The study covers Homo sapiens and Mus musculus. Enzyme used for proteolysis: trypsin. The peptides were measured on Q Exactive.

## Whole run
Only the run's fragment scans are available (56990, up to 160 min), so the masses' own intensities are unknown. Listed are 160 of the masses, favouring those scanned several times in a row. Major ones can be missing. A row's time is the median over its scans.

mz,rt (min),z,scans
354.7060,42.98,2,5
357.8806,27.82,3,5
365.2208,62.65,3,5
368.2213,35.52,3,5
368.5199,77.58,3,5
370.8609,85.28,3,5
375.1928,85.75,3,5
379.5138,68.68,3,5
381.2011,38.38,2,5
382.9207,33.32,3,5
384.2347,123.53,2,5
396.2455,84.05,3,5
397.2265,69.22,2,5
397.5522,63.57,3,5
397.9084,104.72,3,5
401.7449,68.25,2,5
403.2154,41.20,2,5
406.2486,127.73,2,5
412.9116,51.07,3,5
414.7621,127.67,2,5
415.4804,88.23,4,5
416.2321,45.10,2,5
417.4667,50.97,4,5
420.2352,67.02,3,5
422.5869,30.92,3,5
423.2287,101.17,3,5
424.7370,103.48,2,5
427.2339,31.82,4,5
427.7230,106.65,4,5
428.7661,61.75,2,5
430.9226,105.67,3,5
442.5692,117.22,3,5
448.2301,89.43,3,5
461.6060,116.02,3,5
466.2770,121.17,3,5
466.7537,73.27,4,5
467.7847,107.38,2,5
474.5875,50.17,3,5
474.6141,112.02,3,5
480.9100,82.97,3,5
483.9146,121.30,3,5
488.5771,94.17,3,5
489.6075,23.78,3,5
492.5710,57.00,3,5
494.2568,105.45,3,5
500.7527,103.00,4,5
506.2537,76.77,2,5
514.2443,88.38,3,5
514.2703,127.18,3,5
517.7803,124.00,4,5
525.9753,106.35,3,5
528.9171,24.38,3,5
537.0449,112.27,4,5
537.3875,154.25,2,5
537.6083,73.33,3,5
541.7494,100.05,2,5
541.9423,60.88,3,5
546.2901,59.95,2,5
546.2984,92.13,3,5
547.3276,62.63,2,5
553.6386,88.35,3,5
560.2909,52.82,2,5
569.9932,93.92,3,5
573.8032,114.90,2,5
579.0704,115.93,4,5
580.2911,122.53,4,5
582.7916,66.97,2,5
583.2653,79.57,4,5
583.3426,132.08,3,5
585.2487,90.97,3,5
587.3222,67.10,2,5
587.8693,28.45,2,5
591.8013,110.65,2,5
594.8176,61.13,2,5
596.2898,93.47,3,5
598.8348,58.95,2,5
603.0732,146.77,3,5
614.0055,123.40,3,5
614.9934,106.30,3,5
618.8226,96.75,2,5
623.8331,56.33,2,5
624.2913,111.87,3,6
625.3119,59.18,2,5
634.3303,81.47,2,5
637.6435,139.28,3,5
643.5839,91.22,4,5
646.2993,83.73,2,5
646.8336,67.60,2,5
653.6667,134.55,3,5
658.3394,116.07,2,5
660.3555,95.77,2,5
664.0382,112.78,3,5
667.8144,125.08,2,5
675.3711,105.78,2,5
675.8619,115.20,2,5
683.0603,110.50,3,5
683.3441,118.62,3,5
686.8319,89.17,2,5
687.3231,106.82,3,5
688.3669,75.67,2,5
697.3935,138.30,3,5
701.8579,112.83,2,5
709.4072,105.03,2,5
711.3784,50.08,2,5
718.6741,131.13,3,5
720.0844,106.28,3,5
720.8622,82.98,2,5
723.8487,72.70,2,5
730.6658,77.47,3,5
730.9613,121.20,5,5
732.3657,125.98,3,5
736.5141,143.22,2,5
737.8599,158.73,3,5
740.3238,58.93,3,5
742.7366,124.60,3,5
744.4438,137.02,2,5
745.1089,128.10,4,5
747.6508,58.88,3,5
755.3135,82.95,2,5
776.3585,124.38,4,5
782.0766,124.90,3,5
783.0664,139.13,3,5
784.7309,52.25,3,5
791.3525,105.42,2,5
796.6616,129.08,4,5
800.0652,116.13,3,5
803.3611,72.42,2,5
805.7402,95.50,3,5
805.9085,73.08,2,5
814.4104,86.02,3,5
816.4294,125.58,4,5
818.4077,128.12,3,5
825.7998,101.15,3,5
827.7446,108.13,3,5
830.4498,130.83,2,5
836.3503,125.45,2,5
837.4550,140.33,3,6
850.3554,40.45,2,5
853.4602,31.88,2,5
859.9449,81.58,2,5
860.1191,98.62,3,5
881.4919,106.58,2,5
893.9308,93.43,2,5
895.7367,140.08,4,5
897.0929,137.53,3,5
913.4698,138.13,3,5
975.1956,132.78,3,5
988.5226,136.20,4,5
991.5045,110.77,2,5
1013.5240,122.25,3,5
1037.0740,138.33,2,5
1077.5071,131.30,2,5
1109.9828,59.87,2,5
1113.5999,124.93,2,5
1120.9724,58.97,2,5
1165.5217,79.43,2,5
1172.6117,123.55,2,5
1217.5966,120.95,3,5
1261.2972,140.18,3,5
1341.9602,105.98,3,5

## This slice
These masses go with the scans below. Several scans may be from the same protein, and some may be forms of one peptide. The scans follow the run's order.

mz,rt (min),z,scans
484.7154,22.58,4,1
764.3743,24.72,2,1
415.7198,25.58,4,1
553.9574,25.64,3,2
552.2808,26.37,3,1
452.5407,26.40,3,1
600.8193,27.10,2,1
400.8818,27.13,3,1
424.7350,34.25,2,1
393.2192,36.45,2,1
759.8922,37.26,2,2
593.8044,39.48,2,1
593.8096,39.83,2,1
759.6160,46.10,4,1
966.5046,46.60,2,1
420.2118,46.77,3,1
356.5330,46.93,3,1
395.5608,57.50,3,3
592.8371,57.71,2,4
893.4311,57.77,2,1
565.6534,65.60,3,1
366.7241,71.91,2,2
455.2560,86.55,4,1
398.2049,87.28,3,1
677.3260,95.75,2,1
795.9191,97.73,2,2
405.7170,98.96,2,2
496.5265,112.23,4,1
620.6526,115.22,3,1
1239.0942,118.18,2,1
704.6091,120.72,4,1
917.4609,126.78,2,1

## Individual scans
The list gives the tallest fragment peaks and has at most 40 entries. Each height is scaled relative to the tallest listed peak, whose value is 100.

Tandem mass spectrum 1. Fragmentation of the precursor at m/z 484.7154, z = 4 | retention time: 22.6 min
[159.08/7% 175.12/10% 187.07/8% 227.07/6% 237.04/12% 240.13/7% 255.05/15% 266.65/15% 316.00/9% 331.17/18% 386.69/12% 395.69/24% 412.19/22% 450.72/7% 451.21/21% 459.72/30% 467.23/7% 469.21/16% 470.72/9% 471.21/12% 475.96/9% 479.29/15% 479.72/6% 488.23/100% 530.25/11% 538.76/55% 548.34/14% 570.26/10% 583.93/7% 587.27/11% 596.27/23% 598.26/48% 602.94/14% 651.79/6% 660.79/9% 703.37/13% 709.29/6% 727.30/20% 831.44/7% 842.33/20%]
Ions assigned:
ion	m/z
y1 +R	175.12
y5(2+)	266.65
y6(2+) +E	331.17
y7(2+) +E	395.69
y8(2+) +Q	459.72
y9(2+) +G	488.23
y10(2+) +T	538.76
y11(2+) +D	596.27
y12(2+) +E	660.79
y16(3+)	583.93
y17(3+) +G	602.94
b2 +EG	187.07
y7-H2O(2+)	386.69
y8-H2O(2+)	450.72
y8-NH3(2+)	451.21
y9-NH3(2+)	479.72
y10-NH3(2+)	530.25
y11-H2O(2+)	587.27
y12-H2O(2+)	651.79
b4-H2O	412.19
b5-H2O	469.21
b6-H2O	598.26
b7-H2O	727.30
b8-H2O	842.33
a2	159.08
ID: EGSRGEEDTGQEEGGSRR
Chance of being right: 99%
From: E3 ubiquitin-protein ligase HUWE1 (HUWE1, Q7Z6Z7)

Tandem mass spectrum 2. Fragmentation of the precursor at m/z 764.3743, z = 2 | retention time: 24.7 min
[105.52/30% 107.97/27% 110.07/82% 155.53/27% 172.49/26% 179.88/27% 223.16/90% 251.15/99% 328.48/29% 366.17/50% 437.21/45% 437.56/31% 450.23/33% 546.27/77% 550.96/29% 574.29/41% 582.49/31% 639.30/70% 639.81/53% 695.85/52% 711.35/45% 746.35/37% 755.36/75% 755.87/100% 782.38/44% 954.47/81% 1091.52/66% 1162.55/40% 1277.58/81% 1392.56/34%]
Ions assigned:
ion	m/z
y5	574.29
y6 +H	711.35
y7 +A	782.38
y10 +HTA	1091.52
y10(2+)	546.27
y11 +A	1162.55
y12 +D	1277.58
y12(2+)	639.30
y13(2+) +L	695.85
b2 +HL	251.15
b3 +D	366.17
b4 +A	437.21
b7 +HTA	746.35
b9 +AH	954.47
a2	223.16
prec-H2O(2+)	755.36
prec-NH3(2+)	755.87
imm(H)	110.07
ID: HLDAHTAAHSQSPR
Chance of being right: 99%
From: Isoform 8 of SUN domain-containing protein 1 (SUN1, O94901-9)

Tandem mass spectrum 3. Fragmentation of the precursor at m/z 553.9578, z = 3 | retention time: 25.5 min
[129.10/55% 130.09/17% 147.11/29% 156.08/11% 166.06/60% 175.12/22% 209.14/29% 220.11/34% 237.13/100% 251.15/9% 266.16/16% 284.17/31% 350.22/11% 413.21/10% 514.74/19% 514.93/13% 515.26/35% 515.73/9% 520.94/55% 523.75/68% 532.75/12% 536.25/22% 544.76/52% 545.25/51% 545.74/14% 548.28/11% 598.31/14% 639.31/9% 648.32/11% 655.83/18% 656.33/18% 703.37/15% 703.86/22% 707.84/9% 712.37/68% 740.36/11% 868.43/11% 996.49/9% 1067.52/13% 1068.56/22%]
Ions assigned:
ion	m/z
y1 +K	147.11
y2 +H	284.17
y3 +E	413.21
y6 +NNV	740.36
y7 +Q	868.43
y8 +Q	996.49
y9 +A	1067.52
y10(2+) +K	598.31
y11(2+) +D	655.83
y12(2+) +L	712.37
y13(3+) +H	520.94
b2 +VH	237.13
b3 +L	350.22
y1-H2O	129.10
y1-NH3	130.09
y2-H2O	266.16
y12-H2O(2+)	703.37
y12-NH3(2+)	703.86
a2	209.14
prec-NH3(3+)	548.28
y11(2+) isotope	656.33
ID: VHLDKAQQNNVEHK
Chance of being right: 99%
From: Small ribosomal subunit protein eS7 (RPS7, P62081)

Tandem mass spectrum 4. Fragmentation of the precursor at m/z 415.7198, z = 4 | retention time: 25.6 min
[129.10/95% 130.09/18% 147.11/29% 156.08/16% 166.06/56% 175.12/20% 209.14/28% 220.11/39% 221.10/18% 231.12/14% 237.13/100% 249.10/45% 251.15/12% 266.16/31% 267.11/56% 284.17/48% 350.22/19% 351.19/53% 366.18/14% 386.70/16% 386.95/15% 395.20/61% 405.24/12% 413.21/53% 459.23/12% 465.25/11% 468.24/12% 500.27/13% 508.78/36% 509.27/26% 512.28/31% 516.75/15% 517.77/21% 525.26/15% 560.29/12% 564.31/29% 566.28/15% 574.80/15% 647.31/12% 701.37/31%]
The same neutral mass as scan 3, at another charge and at about the same time. Recurring here: scan 3's b2, b3, y1, y2 and y3.
Ions assigned:
ion	m/z
y1 +K	147.11
y2 +H	284.17
y3 +E	413.21
y4 +V	512.28
b2 +VH	237.13
b3 +L	350.22
b9(2+)	517.77
b10(2+) +N	574.80
y1-H2O	129.10
y1-NH3	130.09
y2-H2O	266.16
y3-H2O	395.20
y9-H2O(2+)	525.26
y11-NH3(2+)	647.31
b10-NH3(2+)	566.28
a2	209.14
internal-EH-H2O	249.10
internal-HL	251.15
internal-EH	267.11
internal-HLD	366.18
ID: VHLDKAQQNNVEHK
Chance of being right: 99%
From: Small ribosomal subunit protein eS7 (RPS7, P62081)

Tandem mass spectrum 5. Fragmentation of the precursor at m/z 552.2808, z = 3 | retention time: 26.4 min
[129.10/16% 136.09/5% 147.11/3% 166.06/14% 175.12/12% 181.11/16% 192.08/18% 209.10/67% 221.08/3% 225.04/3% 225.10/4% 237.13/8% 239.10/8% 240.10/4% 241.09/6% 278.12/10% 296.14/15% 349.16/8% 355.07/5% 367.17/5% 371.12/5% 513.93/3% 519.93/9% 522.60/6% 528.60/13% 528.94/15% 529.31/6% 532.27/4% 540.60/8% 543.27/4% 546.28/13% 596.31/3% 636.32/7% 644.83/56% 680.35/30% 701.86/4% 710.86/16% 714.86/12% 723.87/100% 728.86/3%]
Ions assigned:
ion	m/z
y1 +R	175.12
y5	529.31
y12(2+)	596.31
y13(2+) +P	644.83
y14(2+) +A	680.35
y15(2+) +S	723.87
y16(3+) +H	528.60
b2 +AH	209.10
b3 +S	296.14
b4 +A	367.17
y13-NH3(2+)	636.32
y15-H2O(2+)	714.86
b3-H2O	278.12
b4-H2O	349.16
a2	181.11
prec-H2O(3+)	546.28
internal-HS	225.10
y16(3+) isotope	528.94
ID: AHSAPSSGTSSRPGSIR
Chance of being right: 90%
From: Kinesin-like protein KIFC3 (KIFC3, Q9BVG8)

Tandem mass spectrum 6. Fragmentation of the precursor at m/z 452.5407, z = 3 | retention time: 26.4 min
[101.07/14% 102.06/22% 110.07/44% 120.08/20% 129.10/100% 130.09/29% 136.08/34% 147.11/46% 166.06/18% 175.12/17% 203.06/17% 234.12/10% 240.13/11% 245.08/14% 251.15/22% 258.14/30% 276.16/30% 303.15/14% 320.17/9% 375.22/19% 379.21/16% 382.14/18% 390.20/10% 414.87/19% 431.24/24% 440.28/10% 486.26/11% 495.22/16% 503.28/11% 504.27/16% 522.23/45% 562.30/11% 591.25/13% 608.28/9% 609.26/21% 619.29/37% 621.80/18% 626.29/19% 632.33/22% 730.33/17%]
Ions assigned:
ion	m/z
y1 +K	147.11
y2 +E	276.16
y3 +V	375.22
y4 +E	504.27
y5 +D	619.29
b2 +YR	320.17
b4 +SD	522.23
b5 +S	609.26
y1-H2O	129.10
y1-NH3	130.09
y2-H2O	258.14
y4-H2O	486.26
y6-NH3	730.33
b2-NH3	303.15
b5-H2O	591.25
a3	379.21
internal-DE	245.08
imm(Q)	101.07
imm(E)	102.06
imm(Y)	136.08
ID: YRSDSQDEVEK
Chance of being right: 99%
From: Mitochondrial fission regulator 1 (MTFR1, Q15390)
Likely co-fragmented peptide: IHEDTKEINEK, charge 3, m/z 452.57; its peaks: b2 251.15, y3 390.20, b4 495.22, y4 503.28, y5 632.33

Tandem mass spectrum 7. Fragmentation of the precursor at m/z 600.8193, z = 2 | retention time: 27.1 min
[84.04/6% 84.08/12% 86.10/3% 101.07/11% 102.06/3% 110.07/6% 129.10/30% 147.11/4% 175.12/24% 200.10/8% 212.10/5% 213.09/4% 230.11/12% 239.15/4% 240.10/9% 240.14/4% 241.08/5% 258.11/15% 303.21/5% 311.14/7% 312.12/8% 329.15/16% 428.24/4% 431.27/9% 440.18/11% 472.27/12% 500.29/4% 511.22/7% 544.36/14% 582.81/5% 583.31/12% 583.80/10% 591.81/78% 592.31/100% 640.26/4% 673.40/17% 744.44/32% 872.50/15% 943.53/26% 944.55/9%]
Ions assigned:
ion	m/z
y1 +R	175.12
y2 +K	303.21
y3 +Q	431.27
y4 +L	544.36
y5 +E	673.40
y6 +A	744.44
y7 +Q	872.50
y8 +A	943.53
y8(2+)	472.27
b2 +QE	258.11
b3 +A	329.15
y7-NH3(2+)	428.24
b2-H2O	240.10
b2-NH3	241.08
b3-H2O	311.14
b3-NH3	312.12
b4-NH3	440.18
b5-NH3	511.22
b6-NH3	640.26
a1	101.07
a2	230.11
prec-H2O(2+)	591.81
prec-NH3(2+)	592.31
internal-AQ	200.10
imm(E-H2O)	84.04
imm(K-NH3)	84.08
imm(L/I)	86.10
imm(E)	102.06
ID: QEAQAELQKR
Chance of being right: 99%
From: Protein diaphanous homolog 2 (DIAPH2, O60879)

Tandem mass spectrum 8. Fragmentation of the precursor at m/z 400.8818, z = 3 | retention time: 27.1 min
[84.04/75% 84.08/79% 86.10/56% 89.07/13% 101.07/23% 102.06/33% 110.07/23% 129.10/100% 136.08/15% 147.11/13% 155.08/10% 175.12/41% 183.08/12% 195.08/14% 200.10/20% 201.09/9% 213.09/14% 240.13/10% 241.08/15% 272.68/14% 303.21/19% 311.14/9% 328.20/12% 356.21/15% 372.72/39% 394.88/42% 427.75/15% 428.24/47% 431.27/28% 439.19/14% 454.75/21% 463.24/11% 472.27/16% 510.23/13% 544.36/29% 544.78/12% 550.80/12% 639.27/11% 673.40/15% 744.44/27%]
The same neutral mass as scan 7, in a different charge state and at about the same time. Recurring here: scan 7's y1, y2, y3, y4, y5, y6 and y8(2+).
Ions assigned:
ion	m/z
y1 +R	175.12
y2 +K	303.21
y3 +Q	431.27
y4 +L	544.36
y4(2+)	272.68
y5 +E	673.40
y6 +A	744.44
y6(2+)	372.72
y8(2+) +AQ	472.27
y5-H2O(2+)	328.20
y7-H2O(2+)	427.75
y7-NH3(2+)	428.24
b2-NH3	241.08
b3-H2O	311.14
b4-H2O	439.19
b5-H2O	510.23
b6-H2O	639.27
a1	101.07
prec-H2O(3+)	394.88
internal-EA-H2O	183.08
internal-AQ	200.10
internal-EA	201.09
imm(E-H2O)	84.04
imm(K-NH3)	84.08
imm(L/I)	86.10
imm(E)	102.06
ID: QEAQAELQKR
Chance of being right: 99%
From: Protein diaphanous homolog 2 (DIAPH2, O60879)

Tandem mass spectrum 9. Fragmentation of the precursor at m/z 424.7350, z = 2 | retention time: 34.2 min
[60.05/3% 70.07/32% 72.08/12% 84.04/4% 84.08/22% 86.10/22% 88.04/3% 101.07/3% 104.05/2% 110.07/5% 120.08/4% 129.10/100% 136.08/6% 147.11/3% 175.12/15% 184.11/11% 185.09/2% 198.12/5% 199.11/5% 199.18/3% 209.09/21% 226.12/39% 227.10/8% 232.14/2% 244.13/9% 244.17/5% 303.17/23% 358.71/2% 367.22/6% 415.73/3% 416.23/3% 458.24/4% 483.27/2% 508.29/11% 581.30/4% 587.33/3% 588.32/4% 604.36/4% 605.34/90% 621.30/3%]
Ions assigned:
ion	m/z
y1 +R	175.12
y4 +SFV	508.29
y5 +P	605.34
y5(2+)	303.17
y6(2+) +K	367.22
b2 +DK	244.13
y5-H2O	587.33
y5-NH3	588.32
y6-NH3(2+)	358.71
b2-H2O	226.12
b2-NH3	227.10
a1	88.04
prec-H2O(2+)	415.73
internal-PS	185.09
imm(S)	60.05
imm(P)	70.07
imm(V)	72.08
imm(K-NH3)	84.08
imm(F)	120.08
ID: DKPSFVR
Chance of being right: 65%

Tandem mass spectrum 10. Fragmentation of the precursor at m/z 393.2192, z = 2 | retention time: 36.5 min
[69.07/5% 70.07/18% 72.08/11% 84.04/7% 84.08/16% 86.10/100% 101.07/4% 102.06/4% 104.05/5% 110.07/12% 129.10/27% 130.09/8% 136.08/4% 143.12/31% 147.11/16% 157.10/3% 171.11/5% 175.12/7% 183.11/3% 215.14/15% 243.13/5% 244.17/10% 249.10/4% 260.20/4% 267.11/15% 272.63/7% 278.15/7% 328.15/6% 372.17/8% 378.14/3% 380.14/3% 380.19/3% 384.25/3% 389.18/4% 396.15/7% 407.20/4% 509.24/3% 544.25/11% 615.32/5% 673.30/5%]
Ions assigned:
ion	m/z
y1 +K	147.11
y2 +P	244.17
y5 +SFH	615.32
b2 +GL	171.11
y1-H2O	129.10
y1-NH3	130.09
a2	143.12
internal-SFH	372.17
imm(P)	70.07
imm(K-NH3)	84.08
imm(L/I)	86.10
imm(H)	110.07
ID: GLSFHPK
Chance of being right: 80%
From: Coatomer subunit alpha (COPA, P53621), if the peptide is right

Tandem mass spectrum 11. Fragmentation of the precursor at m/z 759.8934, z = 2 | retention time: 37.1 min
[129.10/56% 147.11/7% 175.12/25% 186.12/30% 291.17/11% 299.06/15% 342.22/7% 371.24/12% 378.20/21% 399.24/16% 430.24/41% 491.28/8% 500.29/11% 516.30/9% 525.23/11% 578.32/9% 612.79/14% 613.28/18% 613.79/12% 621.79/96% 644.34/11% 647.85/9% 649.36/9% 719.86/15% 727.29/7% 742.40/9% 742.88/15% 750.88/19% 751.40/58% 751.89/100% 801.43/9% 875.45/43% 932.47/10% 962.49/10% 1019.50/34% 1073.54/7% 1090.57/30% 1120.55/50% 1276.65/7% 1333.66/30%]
Ions assigned:
ion	m/z
y1 +K	147.11
y3 +GS	291.17
y4 +S	378.20
y5 +I	491.28
y6 +S	578.32
y7 +A	649.36
y9 +PE	875.45
y10 +S	962.49
y11 +G	1019.50
y12 +T	1120.55
y14 +GV	1276.65
y15 +G	1333.66
b2 +GK	186.12
b5 +GGV	399.24
b6 +T	500.29
b8 +GS	644.34
y1-H2O	129.10
a5	371.24
prec-H2O(2+)	750.88
internal-KGGV	342.22
ID: GKGGVTGSPEASISGSK
Chance of being right: 99%
From: Neuroblast differentiation-associated protein AHNAK (AHNAK, Q09666)

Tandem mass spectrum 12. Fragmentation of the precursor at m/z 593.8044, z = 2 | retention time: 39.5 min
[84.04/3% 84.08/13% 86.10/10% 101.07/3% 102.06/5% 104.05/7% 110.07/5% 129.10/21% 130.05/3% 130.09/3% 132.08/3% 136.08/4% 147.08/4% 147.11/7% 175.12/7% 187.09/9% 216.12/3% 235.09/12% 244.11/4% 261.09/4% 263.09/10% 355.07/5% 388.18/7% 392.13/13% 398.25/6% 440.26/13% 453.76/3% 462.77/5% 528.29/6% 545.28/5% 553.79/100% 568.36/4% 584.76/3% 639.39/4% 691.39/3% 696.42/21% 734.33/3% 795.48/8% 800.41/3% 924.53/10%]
Ions assigned:
ion	m/z
y1 +R	175.12
y4 +PAP	440.26
y5 +K	568.36
y6 +A	639.39
y7 +G	696.42
y8 +V	795.48
y8(2+)	398.25
y9 +E	924.53
y9(2+)	462.77
y10(2+) +M	528.29
b2 +MM	263.09
b3 +E	392.13
y9-H2O(2+)	453.76
a2	235.09
imm(E-H2O)	84.04
imm(K-NH3)	84.08
imm(E)	102.06
imm(M)	104.05
ID: MMEVGAKPAPR
Chance of being right: 90%
From: 5-aminolevulinate synthase, non-specific, mitochondrial (ALAS1, P13196)

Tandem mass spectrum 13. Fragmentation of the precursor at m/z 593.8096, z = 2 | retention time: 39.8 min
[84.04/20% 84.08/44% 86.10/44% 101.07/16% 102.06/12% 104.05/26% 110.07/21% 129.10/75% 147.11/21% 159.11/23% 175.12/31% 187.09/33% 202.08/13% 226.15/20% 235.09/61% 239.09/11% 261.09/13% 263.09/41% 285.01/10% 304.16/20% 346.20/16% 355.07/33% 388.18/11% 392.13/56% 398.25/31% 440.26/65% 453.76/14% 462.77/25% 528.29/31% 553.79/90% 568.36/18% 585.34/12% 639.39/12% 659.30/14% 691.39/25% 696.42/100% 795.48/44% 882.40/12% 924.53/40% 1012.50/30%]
The same precursor as scan 12 and at about the same time. Shared peaks include that scan's y5, y6, y7, y8, y8(2+), y9, y9(2+) and y10(2+).
Ions assigned:
ion	m/z
y1 +R	175.12
y4 +PAP	440.26
y5 +K	568.36
y6 +A	639.39
y7 +G	696.42
y8 +V	795.48
y8(2+)	398.25
y9 +E	924.53
y9(2+)	462.77
y10(2+) +M	528.29
b2 +MM	263.09
b3 +E	392.13
b10	1012.50
y9-H2O(2+)	453.76
a2	235.09
internal-KP	226.15
internal-ME	261.09
imm(E-H2O)	84.04
imm(K-NH3)	84.08
imm(E)	102.06
imm(M)	104.05
ID: MMEVGAKPAPR
Chance of being right: 99%
From: 5-aminolevulinate synthase, non-specific, mitochondrial (ALAS1, P13196)

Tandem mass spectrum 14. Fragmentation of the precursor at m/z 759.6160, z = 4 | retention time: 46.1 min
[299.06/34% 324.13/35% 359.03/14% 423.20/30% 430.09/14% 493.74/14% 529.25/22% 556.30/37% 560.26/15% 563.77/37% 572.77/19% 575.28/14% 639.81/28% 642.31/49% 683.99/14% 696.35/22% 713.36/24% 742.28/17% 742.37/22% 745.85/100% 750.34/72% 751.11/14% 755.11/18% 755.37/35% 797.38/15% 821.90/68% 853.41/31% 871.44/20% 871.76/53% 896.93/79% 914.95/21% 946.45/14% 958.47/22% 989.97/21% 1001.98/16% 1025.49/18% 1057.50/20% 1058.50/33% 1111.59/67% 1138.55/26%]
Ions assigned:
ion	m/z
y10(2+)	575.28
y11(2+) +E	639.81
y13(2+) +PD	745.85
y15(2+) +SK	853.41
y16(2+) +S	896.93
y17(2+) +V	946.45
y18(2+) +S	989.97
y19(2+) +A	1025.49
y19(3+)	683.99
y21(2+) +PE	1138.55
y24(3+) +HSL	871.76
b3 +GEH	324.13
b4 +V	423.20
b5 +H	560.26
b9(2+)	493.74
b10 +A	1057.50
b10(2+)	529.25
b11(2+) +S	572.77
b16(2+)	821.90
b7-H2O	742.37
b11-H2O(2+)	563.77
prec-H2O(4+)	755.11
prec-NH3(4+)	755.37
ID: GEHVHSLPEASVSSKPDEGRTEQSSQTR
Chance of being right: 90%
From: OTU domain-containing protein 4 (OTUD4, Q01804)

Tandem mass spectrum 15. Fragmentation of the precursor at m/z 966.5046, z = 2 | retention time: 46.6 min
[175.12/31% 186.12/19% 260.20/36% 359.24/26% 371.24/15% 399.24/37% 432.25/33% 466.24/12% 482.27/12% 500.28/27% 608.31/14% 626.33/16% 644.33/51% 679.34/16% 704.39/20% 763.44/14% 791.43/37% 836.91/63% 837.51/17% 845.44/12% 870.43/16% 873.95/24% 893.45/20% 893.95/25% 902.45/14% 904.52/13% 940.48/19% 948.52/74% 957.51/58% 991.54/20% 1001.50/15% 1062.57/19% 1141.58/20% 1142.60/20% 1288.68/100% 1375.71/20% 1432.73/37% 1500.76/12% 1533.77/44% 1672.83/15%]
Relative to scan 11, the neutral mass is about 413.22 Da heavier. Recurring here: scan 11's b2, b5, b6 and b8. Moved by the same mass: that scan's y3 to 704.39 (y7 here), y4 to 791.43 (y8 here), y5 to 904.52 (y9 here), y6 to 991.54 (y10 here), y7 to 1062.57 (y11 here).
Ions assigned:
ion	m/z
y2 +LK	260.20
y4 +GD	432.25
y7 +GSK	704.39
y8 +S	791.43
y9 +I	904.52
y10 +S	991.54
y11 +A	1062.57
y13 +PE	1288.68
y14 +S	1375.71
y15 +G	1432.73
y16 +T	1533.77
y18(2+) +GV	845.44
y19(2+) +G	873.95
b2 +GK	186.12
b5 +GGV	399.24
b6 +T	500.28
b8 +GS	644.33
b10 +PE	870.43
b13 +ASI	1141.58
b17	1500.76
b19 +GD	1672.83
b19(2+)	836.91
b20(2+) +L	893.45
y14-H2O(2+)	679.34
b6-H2O	482.27
b8-H2O	626.33
a5	371.24
prec-H2O(2+)	957.51
b20(2+) isotope	893.95
b13 isotope	1142.60
ID: GKGGVTGSPEASISGSKGDLK
Chance of being right: 99%
From: Neuroblast differentiation-associated protein AHNAK (AHNAK, Q09666)

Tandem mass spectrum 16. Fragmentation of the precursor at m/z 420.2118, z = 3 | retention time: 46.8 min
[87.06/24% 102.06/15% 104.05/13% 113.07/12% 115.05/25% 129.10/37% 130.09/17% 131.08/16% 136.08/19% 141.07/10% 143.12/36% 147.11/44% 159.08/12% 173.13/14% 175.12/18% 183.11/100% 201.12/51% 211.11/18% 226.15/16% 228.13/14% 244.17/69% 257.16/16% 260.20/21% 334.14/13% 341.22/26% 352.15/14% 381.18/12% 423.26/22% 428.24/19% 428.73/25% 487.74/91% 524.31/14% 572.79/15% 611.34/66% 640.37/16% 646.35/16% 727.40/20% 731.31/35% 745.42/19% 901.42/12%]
Ions assigned:
ion	m/z
y1 +K	147.11
y2 +P	244.17
y9(2+)	487.74
y11(2+) +GI	572.79
b2 +GG	115.05
y1-H2O	129.10
y1-NH3	130.09
y2-H2O	226.15
a2	87.06
internal-GGI	228.13
imm(M)	104.05
ID: GGGIGDRDGVMPK
Chance of being right: 90%
From: 5-aminolevulinate synthase, non-specific, mitochondrial (ALAS1, P13196)

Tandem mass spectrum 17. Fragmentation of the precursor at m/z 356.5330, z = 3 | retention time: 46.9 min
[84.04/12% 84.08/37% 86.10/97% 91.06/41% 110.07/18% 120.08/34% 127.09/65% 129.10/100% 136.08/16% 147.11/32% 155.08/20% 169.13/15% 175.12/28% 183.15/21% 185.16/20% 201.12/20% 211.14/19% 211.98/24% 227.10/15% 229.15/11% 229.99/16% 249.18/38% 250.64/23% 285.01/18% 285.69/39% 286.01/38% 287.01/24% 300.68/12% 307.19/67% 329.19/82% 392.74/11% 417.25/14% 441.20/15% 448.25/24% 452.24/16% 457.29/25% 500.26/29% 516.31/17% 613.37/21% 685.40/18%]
Ions assigned:
ion	m/z
y1 +R	175.12
y3 +GP	329.19
y4(2+) +K	229.15
y5(2+) +L	285.69
y6 +D	685.40
y7(2+) +V	392.74
b2 +GP	155.08
y8-H2O(2+)	448.25
a2	127.09
internal-PEVD	441.20
imm(E-H2O)	84.04
imm(K-NH3)	84.08
imm(L/I)	86.10
ID: GPEVDLKGPR
Chance of being right: 99%
From: Neuroblast differentiation-associated protein AHNAK (AHNAK, Q09666)

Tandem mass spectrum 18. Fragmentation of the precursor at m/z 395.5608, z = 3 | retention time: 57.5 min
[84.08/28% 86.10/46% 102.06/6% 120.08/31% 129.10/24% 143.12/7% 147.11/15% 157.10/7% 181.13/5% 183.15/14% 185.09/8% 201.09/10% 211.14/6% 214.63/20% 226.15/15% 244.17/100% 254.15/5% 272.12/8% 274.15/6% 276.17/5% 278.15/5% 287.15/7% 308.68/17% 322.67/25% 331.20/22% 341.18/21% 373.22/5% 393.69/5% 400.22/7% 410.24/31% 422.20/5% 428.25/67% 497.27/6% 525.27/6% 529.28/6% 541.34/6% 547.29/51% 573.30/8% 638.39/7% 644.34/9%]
Ions assigned:
ion	m/z
y1 +K	147.11
y2 +P	244.17
y3 +S	331.20
y4 +P	428.25
y4(2+)	214.63
y5 +L	541.34
y6 +P	638.39
b2 +FK	276.17
b5 +AEA	547.29
b5(2+)	274.15
b6 +P	644.34
b6(2+)	322.67
y1-H2O	129.10
y2-H2O	226.15
y3-H2O(2+)	157.10
y4-H2O	410.24
b5-H2O	529.28
internal-PL-CO	183.15
internal-PS	185.09
internal-AE	201.09
internal-PL	211.14
internal-AEA	272.12
internal-KAEA	400.22
imm(K-NH3)	84.08
imm(L/I)	86.10
imm(E)	102.06
imm(F)	120.08
ID: FKAEAPLPSPK
Chance of being right: 99%
From: Neuroblast differentiation-associated protein AHNAK (AHNAK, Q09666)

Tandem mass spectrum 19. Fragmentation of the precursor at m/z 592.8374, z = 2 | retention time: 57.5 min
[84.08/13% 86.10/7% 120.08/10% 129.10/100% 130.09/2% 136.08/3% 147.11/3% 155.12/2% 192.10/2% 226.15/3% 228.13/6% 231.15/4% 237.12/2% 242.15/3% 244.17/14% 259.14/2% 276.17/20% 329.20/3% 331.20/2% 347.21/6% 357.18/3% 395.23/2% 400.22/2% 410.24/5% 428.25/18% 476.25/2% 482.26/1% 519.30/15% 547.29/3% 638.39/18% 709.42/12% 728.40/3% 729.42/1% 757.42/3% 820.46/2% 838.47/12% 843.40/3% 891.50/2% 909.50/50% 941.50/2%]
The same neutral mass as scan 18, in a different charge state and at about the same time. Recurring here: scan 18's b2, b5, y1, y2, y3, y4 and y6.
Ions assigned:
ion	m/z
y1 +K	147.11
y2 +P	244.17
y3 +S	331.20
y4 +P	428.25
y6 +PL	638.39
y7 +A	709.42
y8 +E	838.47
y9 +A	909.50
y10(2+) +K	519.30
b2 +FK	276.17
b3 +A	347.21
b4 +E	476.25
b5 +A	547.29
b7 +PL	757.42
y1-H2O	129.10
y1-NH3	130.09
y2-H2O	226.15
y4-H2O	410.24
y8-H2O	820.46
b2-NH3	259.14
b3-H2O	329.20
internal-PLPS	395.23
internal-KAEA	400.22
imm(K-NH3)	84.08
imm(L/I)	86.10
imm(F)	120.08
ID: FKAEAPLPSPK
Chance of being right: 99%
From: Neuroblast differentiation-associated protein AHNAK (AHNAK, Q09666)

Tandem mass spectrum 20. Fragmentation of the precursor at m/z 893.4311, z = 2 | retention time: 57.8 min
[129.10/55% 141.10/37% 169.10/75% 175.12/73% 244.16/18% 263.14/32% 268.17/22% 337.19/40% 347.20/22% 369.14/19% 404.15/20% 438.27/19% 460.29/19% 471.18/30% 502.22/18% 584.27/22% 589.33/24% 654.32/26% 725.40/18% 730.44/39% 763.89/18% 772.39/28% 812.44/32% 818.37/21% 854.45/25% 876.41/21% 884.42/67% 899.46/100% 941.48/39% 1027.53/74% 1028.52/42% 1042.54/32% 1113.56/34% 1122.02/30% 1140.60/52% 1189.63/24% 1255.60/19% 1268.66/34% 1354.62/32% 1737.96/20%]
Ions assigned:
ion	m/z
y1 +R	175.12
y3 +TA	347.20
y4 +L	460.29
y6 +HQ	725.40
y7 +S	812.44
y8 +S	899.46
y9 +Q	1027.53
y10 +L	1140.60
y11 +Q	1268.66
prec-H2O(2+)	884.42
ID: EMEQQLQSSHQLTAR
Chance of being right: 99%
From: Kinesin-like protein KIFC3 (KIFC3, Q9BVG8)

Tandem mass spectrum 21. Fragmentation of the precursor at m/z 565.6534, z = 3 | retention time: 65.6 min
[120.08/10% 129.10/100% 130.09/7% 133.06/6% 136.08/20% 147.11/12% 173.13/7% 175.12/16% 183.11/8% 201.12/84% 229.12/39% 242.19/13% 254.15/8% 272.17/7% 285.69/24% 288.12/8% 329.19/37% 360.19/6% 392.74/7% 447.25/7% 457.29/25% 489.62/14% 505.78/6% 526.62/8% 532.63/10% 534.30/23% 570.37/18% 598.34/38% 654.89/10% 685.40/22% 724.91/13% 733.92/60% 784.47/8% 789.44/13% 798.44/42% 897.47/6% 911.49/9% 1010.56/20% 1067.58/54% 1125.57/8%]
Compared with scan 17, this peptide measures about 627.36 Da heavier. The peaks in common include that scan's y1, y3, y5(2+) and y7(2+).
Ions assigned:
ion	m/z
y1 +R	175.12
y2 +P	272.17
y3 +G	329.19
y4 +K	457.29
y5 +L	570.37
y5(2+)	285.69
y7 +VD	784.47
y7(2+)	392.74
y10 +GPE	1067.58
y10(2+)	534.30
y11(2+) +K	598.34
y12(2+) +L	654.89
y14(2+) +GT	733.92
y14(3+)	489.62
y15(2+) +E	798.44
y15(3+)	532.63
b2 +VE	229.12
b9	911.49
b10 +V	1010.56
b10(2+)	505.78
b11 +D	1125.57
y14-H2O(2+)	724.91
y15-H2O(2+)	789.44
a2	201.12
internal-LK	242.19
internal-EGT	288.12
ID: VEGTLKGPEVDLKGPR
Chance of being right: 99%
From: Neuroblast differentiation-associated protein AHNAK (AHNAK, Q09666)

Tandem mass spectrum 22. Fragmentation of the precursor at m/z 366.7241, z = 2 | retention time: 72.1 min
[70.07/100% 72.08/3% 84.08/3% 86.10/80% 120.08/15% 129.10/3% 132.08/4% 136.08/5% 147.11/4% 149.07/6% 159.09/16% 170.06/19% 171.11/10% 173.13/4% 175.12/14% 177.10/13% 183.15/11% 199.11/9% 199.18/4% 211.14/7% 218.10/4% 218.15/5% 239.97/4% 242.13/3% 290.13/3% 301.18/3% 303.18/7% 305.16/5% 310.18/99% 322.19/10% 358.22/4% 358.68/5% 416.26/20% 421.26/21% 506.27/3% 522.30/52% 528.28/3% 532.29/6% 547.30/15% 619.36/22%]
Ions assigned: none
ID: unknown

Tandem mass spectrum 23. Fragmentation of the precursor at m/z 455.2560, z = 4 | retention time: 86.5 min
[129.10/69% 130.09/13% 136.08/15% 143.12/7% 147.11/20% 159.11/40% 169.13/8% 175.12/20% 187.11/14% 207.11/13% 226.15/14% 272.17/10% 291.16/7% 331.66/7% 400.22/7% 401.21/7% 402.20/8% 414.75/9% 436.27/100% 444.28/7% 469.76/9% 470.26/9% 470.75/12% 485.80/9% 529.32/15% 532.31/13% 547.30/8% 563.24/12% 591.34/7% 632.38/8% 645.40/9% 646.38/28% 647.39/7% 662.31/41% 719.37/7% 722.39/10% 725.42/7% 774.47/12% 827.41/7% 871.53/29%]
Ions assigned:
ion	m/z
y1 +K	147.11
y5	547.30
y6 +V	646.38
y7 +K	774.47
y8 +P	871.53
y8(2+)	436.27
y9(2+) +V	485.80
y10(2+) +S	529.32
b4	400.22
b6 +FD	662.31
b6(2+)	331.66
y1-H2O	129.10
y1-NH3	130.09
internal-VS-CO	159.11
internal-VS	187.11
internal-PK	226.15
ID: VKGDFDVSVPKVEGTLK
Chance of being right: 99%
From: Neuroblast differentiation-associated protein AHNAK (AHNAK, Q09666)

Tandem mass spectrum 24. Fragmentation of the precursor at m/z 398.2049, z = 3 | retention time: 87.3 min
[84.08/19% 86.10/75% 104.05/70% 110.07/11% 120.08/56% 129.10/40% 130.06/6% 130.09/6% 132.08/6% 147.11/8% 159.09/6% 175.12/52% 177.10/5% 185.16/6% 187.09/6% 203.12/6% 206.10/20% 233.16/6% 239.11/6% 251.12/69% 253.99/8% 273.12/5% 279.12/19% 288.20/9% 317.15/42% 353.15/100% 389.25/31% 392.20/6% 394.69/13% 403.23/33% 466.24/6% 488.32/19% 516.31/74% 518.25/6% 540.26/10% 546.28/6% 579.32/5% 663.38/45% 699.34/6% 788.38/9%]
Ions assigned:
ion	m/z
y1 +R	175.12
y2 +L	288.20
y3 +T	389.25
y4 +V	488.32
y10(2+)	540.26
prec-H2O(3+)	392.20
imm(L/I)	86.10
ID: LNVGAPDVTLR, carrying a calcium ion in place of two protons (+37.947 Da) at an undetermined site
Chance of being right: 90%
From: Neuroblast differentiation-associated protein AHNAK (AHNAK, Q09666)

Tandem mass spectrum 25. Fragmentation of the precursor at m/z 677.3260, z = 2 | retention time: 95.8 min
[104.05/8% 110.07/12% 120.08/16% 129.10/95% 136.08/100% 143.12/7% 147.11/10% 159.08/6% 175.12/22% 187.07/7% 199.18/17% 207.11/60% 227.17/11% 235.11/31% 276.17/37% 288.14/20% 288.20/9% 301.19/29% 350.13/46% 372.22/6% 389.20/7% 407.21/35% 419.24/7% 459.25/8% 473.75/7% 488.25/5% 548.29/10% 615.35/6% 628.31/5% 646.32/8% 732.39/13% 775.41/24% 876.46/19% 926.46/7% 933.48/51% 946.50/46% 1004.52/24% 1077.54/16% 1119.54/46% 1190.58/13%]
Ions assigned:
ion	m/z
y1 +R	175.12
y2 +L	288.20
y3 +M	419.24
y4 +E	548.29
y6 +VQ	775.41
y7 +T	876.46
y8 +G	933.48
y9 +A	1004.52
y10 +D	1119.54
y11 +A	1190.58
b2 +YA	235.11
b3 +D	350.13
a2	207.11
internal-GT	159.08
internal-AD	187.07
imm(M)	104.05
imm(Y)	136.08
ID: YADAGTVQEMLR
Chance of being right: 99%
From: Conserved oligomeric Golgi complex subunit 1 (COG1, Q8WTW3)
Likely co-fragmented peptide: FKMPSFGVSAPGK, charge 2, m/z 676.86; its peaks: y1 147.11, b2 276.17, y3 301.19, y4 372.22, b3 407.21, y5 459.25, y7 615.35, y10 946.50, y11 1077.54

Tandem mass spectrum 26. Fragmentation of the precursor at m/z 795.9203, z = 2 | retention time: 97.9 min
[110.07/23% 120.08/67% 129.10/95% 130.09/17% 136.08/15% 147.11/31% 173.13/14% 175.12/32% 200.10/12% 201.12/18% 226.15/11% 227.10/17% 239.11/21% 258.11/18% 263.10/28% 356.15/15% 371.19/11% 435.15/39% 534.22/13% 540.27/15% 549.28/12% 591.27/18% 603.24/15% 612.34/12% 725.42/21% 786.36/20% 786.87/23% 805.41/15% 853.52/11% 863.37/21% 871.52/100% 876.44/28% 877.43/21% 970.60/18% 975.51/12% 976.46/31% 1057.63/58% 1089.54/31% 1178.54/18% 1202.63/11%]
Against scan 23, this peptide measures about 227.17 Da lighter. Recurring here: scan 23's y1 and y8. Moved by the same mass: that scan's b6 to 435.15 (b4 here).
Ions assigned:
ion	m/z
y1 +K	147.11
y8	871.52
y9 +V	970.60
y10 +S	1057.63
b4	435.15
b5 +V	534.22
y1-H2O	129.10
y1-NH3	130.09
y8-H2O	853.52
b6-H2O	603.24
internal-PKVEGT	612.34
imm(F)	120.08
ID: GDFDVSVPKVEGTLK
Chance of being right: 90%
From: Neuroblast differentiation-associated protein AHNAK (AHNAK, Q09666)
Likely co-fragmented peptide: TSSLLILTENENEK, charge 2, m/z 795.92; its peaks: y7 863.37, y8 976.46, y9 1089.54, y10 1202.63

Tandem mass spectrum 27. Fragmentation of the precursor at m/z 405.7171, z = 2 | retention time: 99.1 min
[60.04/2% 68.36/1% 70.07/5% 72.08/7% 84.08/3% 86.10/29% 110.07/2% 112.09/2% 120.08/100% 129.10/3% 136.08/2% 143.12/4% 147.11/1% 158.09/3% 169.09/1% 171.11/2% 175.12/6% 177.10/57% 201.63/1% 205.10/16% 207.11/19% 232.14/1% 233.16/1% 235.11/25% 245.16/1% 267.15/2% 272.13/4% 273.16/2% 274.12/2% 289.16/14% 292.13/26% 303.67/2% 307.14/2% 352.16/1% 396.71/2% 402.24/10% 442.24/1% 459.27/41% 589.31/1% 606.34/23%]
Ions assigned:
ion	m/z
y1 +R	175.12
y2 +G	232.14
y3 +G	289.16
y4 +L	402.24
y4(2+)	201.63
y5 +G	459.27
y6 +F	606.34
y6(2+)	303.67
b2 +GF	205.10
b3 +F	352.16
y1-NH3	158.09
y3-NH3	272.13
y5-NH3	442.24
y6-NH3	589.31
a2	177.10
prec-H2O(2+)	396.71
internal-GL-CO	143.12
internal-GL	171.11
imm(L/I)	86.10
imm(R-NH3)	112.09
imm(F)	120.08
ID: GFFGLGGR
Chance of being right: 99%
From: Proteasome subunit beta type-5 (PSMB5, P28074)

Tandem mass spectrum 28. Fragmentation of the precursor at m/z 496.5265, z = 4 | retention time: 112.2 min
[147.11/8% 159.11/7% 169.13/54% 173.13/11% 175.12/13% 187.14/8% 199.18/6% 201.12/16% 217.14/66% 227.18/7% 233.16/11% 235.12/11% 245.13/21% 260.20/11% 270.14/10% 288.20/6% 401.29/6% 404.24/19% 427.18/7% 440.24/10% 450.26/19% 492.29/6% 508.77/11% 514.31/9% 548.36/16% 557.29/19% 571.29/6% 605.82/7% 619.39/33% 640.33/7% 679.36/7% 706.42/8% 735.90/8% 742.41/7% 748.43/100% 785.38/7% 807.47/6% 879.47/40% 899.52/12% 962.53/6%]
Ions assigned:
ion	m/z
y1 +K	147.11
y2 +L	260.20
y8	899.52
y8(2+)	450.26
b5	571.29
b7 +VD	785.38
ID: VKMPDVDISVPKIEGDLK
Chance of being right: 90%
From: Neuroblast differentiation-associated protein AHNAK (AHNAK, Q09666)

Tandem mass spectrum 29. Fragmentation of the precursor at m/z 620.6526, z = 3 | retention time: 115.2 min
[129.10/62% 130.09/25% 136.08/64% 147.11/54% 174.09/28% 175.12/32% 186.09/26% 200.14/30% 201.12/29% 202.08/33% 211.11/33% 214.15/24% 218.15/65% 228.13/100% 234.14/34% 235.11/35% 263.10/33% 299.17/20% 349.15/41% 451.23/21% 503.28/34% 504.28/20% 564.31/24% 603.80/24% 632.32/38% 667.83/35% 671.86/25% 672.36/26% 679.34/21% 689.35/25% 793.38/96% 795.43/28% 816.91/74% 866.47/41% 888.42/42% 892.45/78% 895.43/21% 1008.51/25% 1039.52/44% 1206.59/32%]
Ions assigned:
ion	m/z
y1 +K	147.11
y2 +A	218.15
y5 +GLD	503.28
y6 +E	632.32
y11	1206.59
y11(2+)	603.80
y13(2+) +GA	667.83
y16(2+) +ANL	816.91
b2 +VQ	228.13
b3 +A	299.17
b9	888.42
y1-H2O	129.10
y1-NH3	130.09
y2-NH3	201.12
b2-NH3	211.11
a2	200.14
internal-AN	186.09
ID: VQANLGAPDINIEGLDAK and a sodium ion in place of a proton (+21.982 Da), position not fixed by the fragments
Chance of being right: 90%
From: Neuroblast differentiation-associated protein AHNAK (AHNAK, Q09666)

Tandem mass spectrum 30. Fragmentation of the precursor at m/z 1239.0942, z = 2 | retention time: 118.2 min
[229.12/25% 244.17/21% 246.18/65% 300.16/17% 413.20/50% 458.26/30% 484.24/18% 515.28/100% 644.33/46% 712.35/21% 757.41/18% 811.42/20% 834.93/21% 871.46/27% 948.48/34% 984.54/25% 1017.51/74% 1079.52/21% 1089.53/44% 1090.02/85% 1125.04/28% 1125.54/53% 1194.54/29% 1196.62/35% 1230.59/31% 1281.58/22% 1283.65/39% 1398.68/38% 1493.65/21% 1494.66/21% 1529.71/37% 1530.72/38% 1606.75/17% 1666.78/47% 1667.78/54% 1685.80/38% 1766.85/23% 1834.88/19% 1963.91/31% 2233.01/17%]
Ions assigned:
ion	m/z
y2 +VK	246.18
y4 +PD	458.26
y5 +G	515.28
y6 +E	644.33
y7 +I	757.41
y8 +N	871.46
y9 +I	984.54
y11 +PD	1196.62
y12 +S	1283.65
y13 +D	1398.68
y14 +M	1529.71
y15 +H	1666.78
y20(2+)	1089.53
y21(2+) +A	1125.04
b2 +VE	229.12
b3 +A	300.16
b5 +PS	484.24
b7 +LD	712.35
b8 +V	811.42
b9 +H	948.48
b10 +M	1079.52
b11 +D	1194.54
b12 +S	1281.58
b14 +PD	1493.65
b15 +I	1606.75
prec-NH3(2+)	1230.59
internal-PSLD	413.20
y20(2+) isotope	1090.02
y21(2+) isotope	1125.54
b14 isotope	1494.66
y14 isotope	1530.72
y15 isotope	1667.78
ID: VEAPSLDVHMDSPDINIEGPDVK
Chance of being right: 99%
From: Neuroblast differentiation-associated protein AHNAK (AHNAK, Q09666)

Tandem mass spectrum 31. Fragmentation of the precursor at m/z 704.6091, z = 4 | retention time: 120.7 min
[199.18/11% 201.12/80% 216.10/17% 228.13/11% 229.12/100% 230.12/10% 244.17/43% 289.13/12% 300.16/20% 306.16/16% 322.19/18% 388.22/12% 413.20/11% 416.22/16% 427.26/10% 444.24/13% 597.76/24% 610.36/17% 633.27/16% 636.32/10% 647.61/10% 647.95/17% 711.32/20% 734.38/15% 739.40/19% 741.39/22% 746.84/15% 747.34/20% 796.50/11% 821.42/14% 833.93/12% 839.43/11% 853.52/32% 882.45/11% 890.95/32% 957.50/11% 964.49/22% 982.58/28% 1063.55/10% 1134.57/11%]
Against scan 30, this peptide measures about 338.23 Da heavier. Recurring here: that scan's b2 and b3. Shifted by that mass: that scan's y4 to 796.50 (y7 here), y5 to 853.52 (y8 here), y6 to 982.58 (y9 here).
Ions assigned:
ion	m/z
y2 +PK	244.17
y7	796.50
y8 +G	853.52
y8(2+)	427.26
y9 +E	982.58
y23(3+)	839.43
b2 +VE	229.12
b3 +A	300.16
b14(2+)	747.34
a2	201.12
internal-IN	228.13
ID: VEAPSLDVHMDSPDINIEGPDVKIPK
Chance of being right: 90%
From: Neuroblast differentiation-associated protein AHNAK (AHNAK, Q09666)

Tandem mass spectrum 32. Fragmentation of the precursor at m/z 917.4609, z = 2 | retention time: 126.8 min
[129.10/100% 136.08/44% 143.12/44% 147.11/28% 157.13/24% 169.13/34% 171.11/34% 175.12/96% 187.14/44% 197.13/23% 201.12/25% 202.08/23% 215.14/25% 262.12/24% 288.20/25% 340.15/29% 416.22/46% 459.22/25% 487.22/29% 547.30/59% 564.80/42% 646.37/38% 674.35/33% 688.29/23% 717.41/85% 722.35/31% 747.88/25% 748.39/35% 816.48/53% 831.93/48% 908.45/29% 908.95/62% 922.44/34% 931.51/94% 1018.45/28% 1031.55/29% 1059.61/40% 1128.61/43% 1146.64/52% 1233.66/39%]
Ions assigned:
ion	m/z
y1 +R	175.12
y2 +L	288.20
y4 +MQ	547.30
y5 +V	646.37
y6 +A	717.41
y7 +V	816.48
y8 +D	931.51
y9 +K	1059.61
y10 +S	1146.64
y11 +S	1233.66
y12(2+) +N	674.35
y13(2+) +F	747.88
b3 +[Gln->pyro-Glu]-QLD	340.15
b4 +F	487.22
b6 +NS	688.29
b9 +SKD	1018.45
y10-H2O	1128.61
y10-H2O(2+)	564.80
a2	197.13
a4	459.22
prec-H2O(2+)	908.45
prec-NH3(2+)	908.95
internal-VA-CO	143.12
internal-VA	171.11
internal-NS	202.08
internal-FN	262.12
y13(2+) isotope	748.39
ID: [Gln->pyro-Glu]-QLDFNSSKDVAVMQLR
Chance of being right: 99%
From: Coatomer subunit alpha (COPA, P53621)

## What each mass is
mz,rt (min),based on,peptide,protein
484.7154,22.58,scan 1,EGSRGEEDTGQEEGGSRR,HUWE1
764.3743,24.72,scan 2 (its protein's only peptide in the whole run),HLDAHTAAHSQSPR,SUN1 (rests on one peptide)
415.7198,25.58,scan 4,VHLDKAQQNNVEHK,RPS7
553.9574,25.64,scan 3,VHLDKAQQNNVEHK,RPS7
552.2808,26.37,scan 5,AHSAPSSGTSSRPGSIR,KIFC3
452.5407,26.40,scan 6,YRSDSQDEVEK,MTFR1
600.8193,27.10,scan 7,QEAQAELQKR,DIAPH2
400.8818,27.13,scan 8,QEAQAELQKR,DIAPH2
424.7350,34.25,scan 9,DKPSFVR (uncertain),-
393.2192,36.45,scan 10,GLSFHPK (uncertain),"COPA, if the peptide is right"
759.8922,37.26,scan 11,GKGGVTGSPEASISGSK,AHNAK
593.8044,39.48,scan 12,MMEVGAKPAPR,ALAS1
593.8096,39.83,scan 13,MMEVGAKPAPR,ALAS1
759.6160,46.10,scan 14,GEHVHSLPEASVSSKPDEGRTEQSSQTR,OTUD4
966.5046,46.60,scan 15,GKGGVTGSPEASISGSKGDLK,AHNAK
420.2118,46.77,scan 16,GGGIGDRDGVMPK,ALAS1
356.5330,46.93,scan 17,GPEVDLKGPR,AHNAK
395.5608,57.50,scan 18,FKAEAPLPSPK,AHNAK
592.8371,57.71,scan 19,FKAEAPLPSPK,AHNAK
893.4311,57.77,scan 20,EMEQQLQSSHQLTAR,KIFC3
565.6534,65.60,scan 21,VEGTLKGPEVDLKGPR,AHNAK
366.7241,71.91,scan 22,unlabelled,-
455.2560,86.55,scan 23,VKGDFDVSVPKVEGTLK,AHNAK
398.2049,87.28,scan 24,"LNVGAPDVTLR, carrying a calcium ion in place of two protons (+37.947 Da) at an undetermined site",AHNAK
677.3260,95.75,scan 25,YADAGTVQEMLR,COG1
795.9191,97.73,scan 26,GDFDVSVPKVEGTLK,AHNAK
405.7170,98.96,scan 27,GFFGLGGR,PSMB5
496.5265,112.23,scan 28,VKMPDVDISVPKIEGDLK,AHNAK
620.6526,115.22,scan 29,VQANLGAPDINIEGLDAK + a sodium ion in place of a proton (+21.982 Da) (site open),AHNAK
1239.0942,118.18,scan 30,VEAPSLDVHMDSPDINIEGPDVK,AHNAK
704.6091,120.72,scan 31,VEAPSLDVHMDSPDINIEGPDVKIPK,AHNAK
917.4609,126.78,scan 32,[Gln->pyro-Glu]-QLDFNSSKDVAVMQLR,COPA

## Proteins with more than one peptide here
- Scans 5 and 20: 2 peptides of Kinesin-like protein KIFC3 (KIFC3, Q9BVG8). These scans cover residues 295-309 and 803-819 of its 833 residues.
- Scans 11, 15, 17, 18, 19, 21, 23, 24, 26, 28, 29, 30 and 31: 12 peptides of Neuroblast differentiation-associated protein AHNAK (AHNAK, Q09666). These scans cover residues 4863-4889, 4949-4974, 5102-5112, 5143-5160, 5164-5181, 5356-5366 and 5724-5744 of its 5890 residues.
- Scans 12, 13 and 16: 2 peptides of 5-aminolevulinate synthase, non-specific, mitochondrial (ALAS1, P13196). These scans cover residues 36-46 and 423-435 of its 640 residues.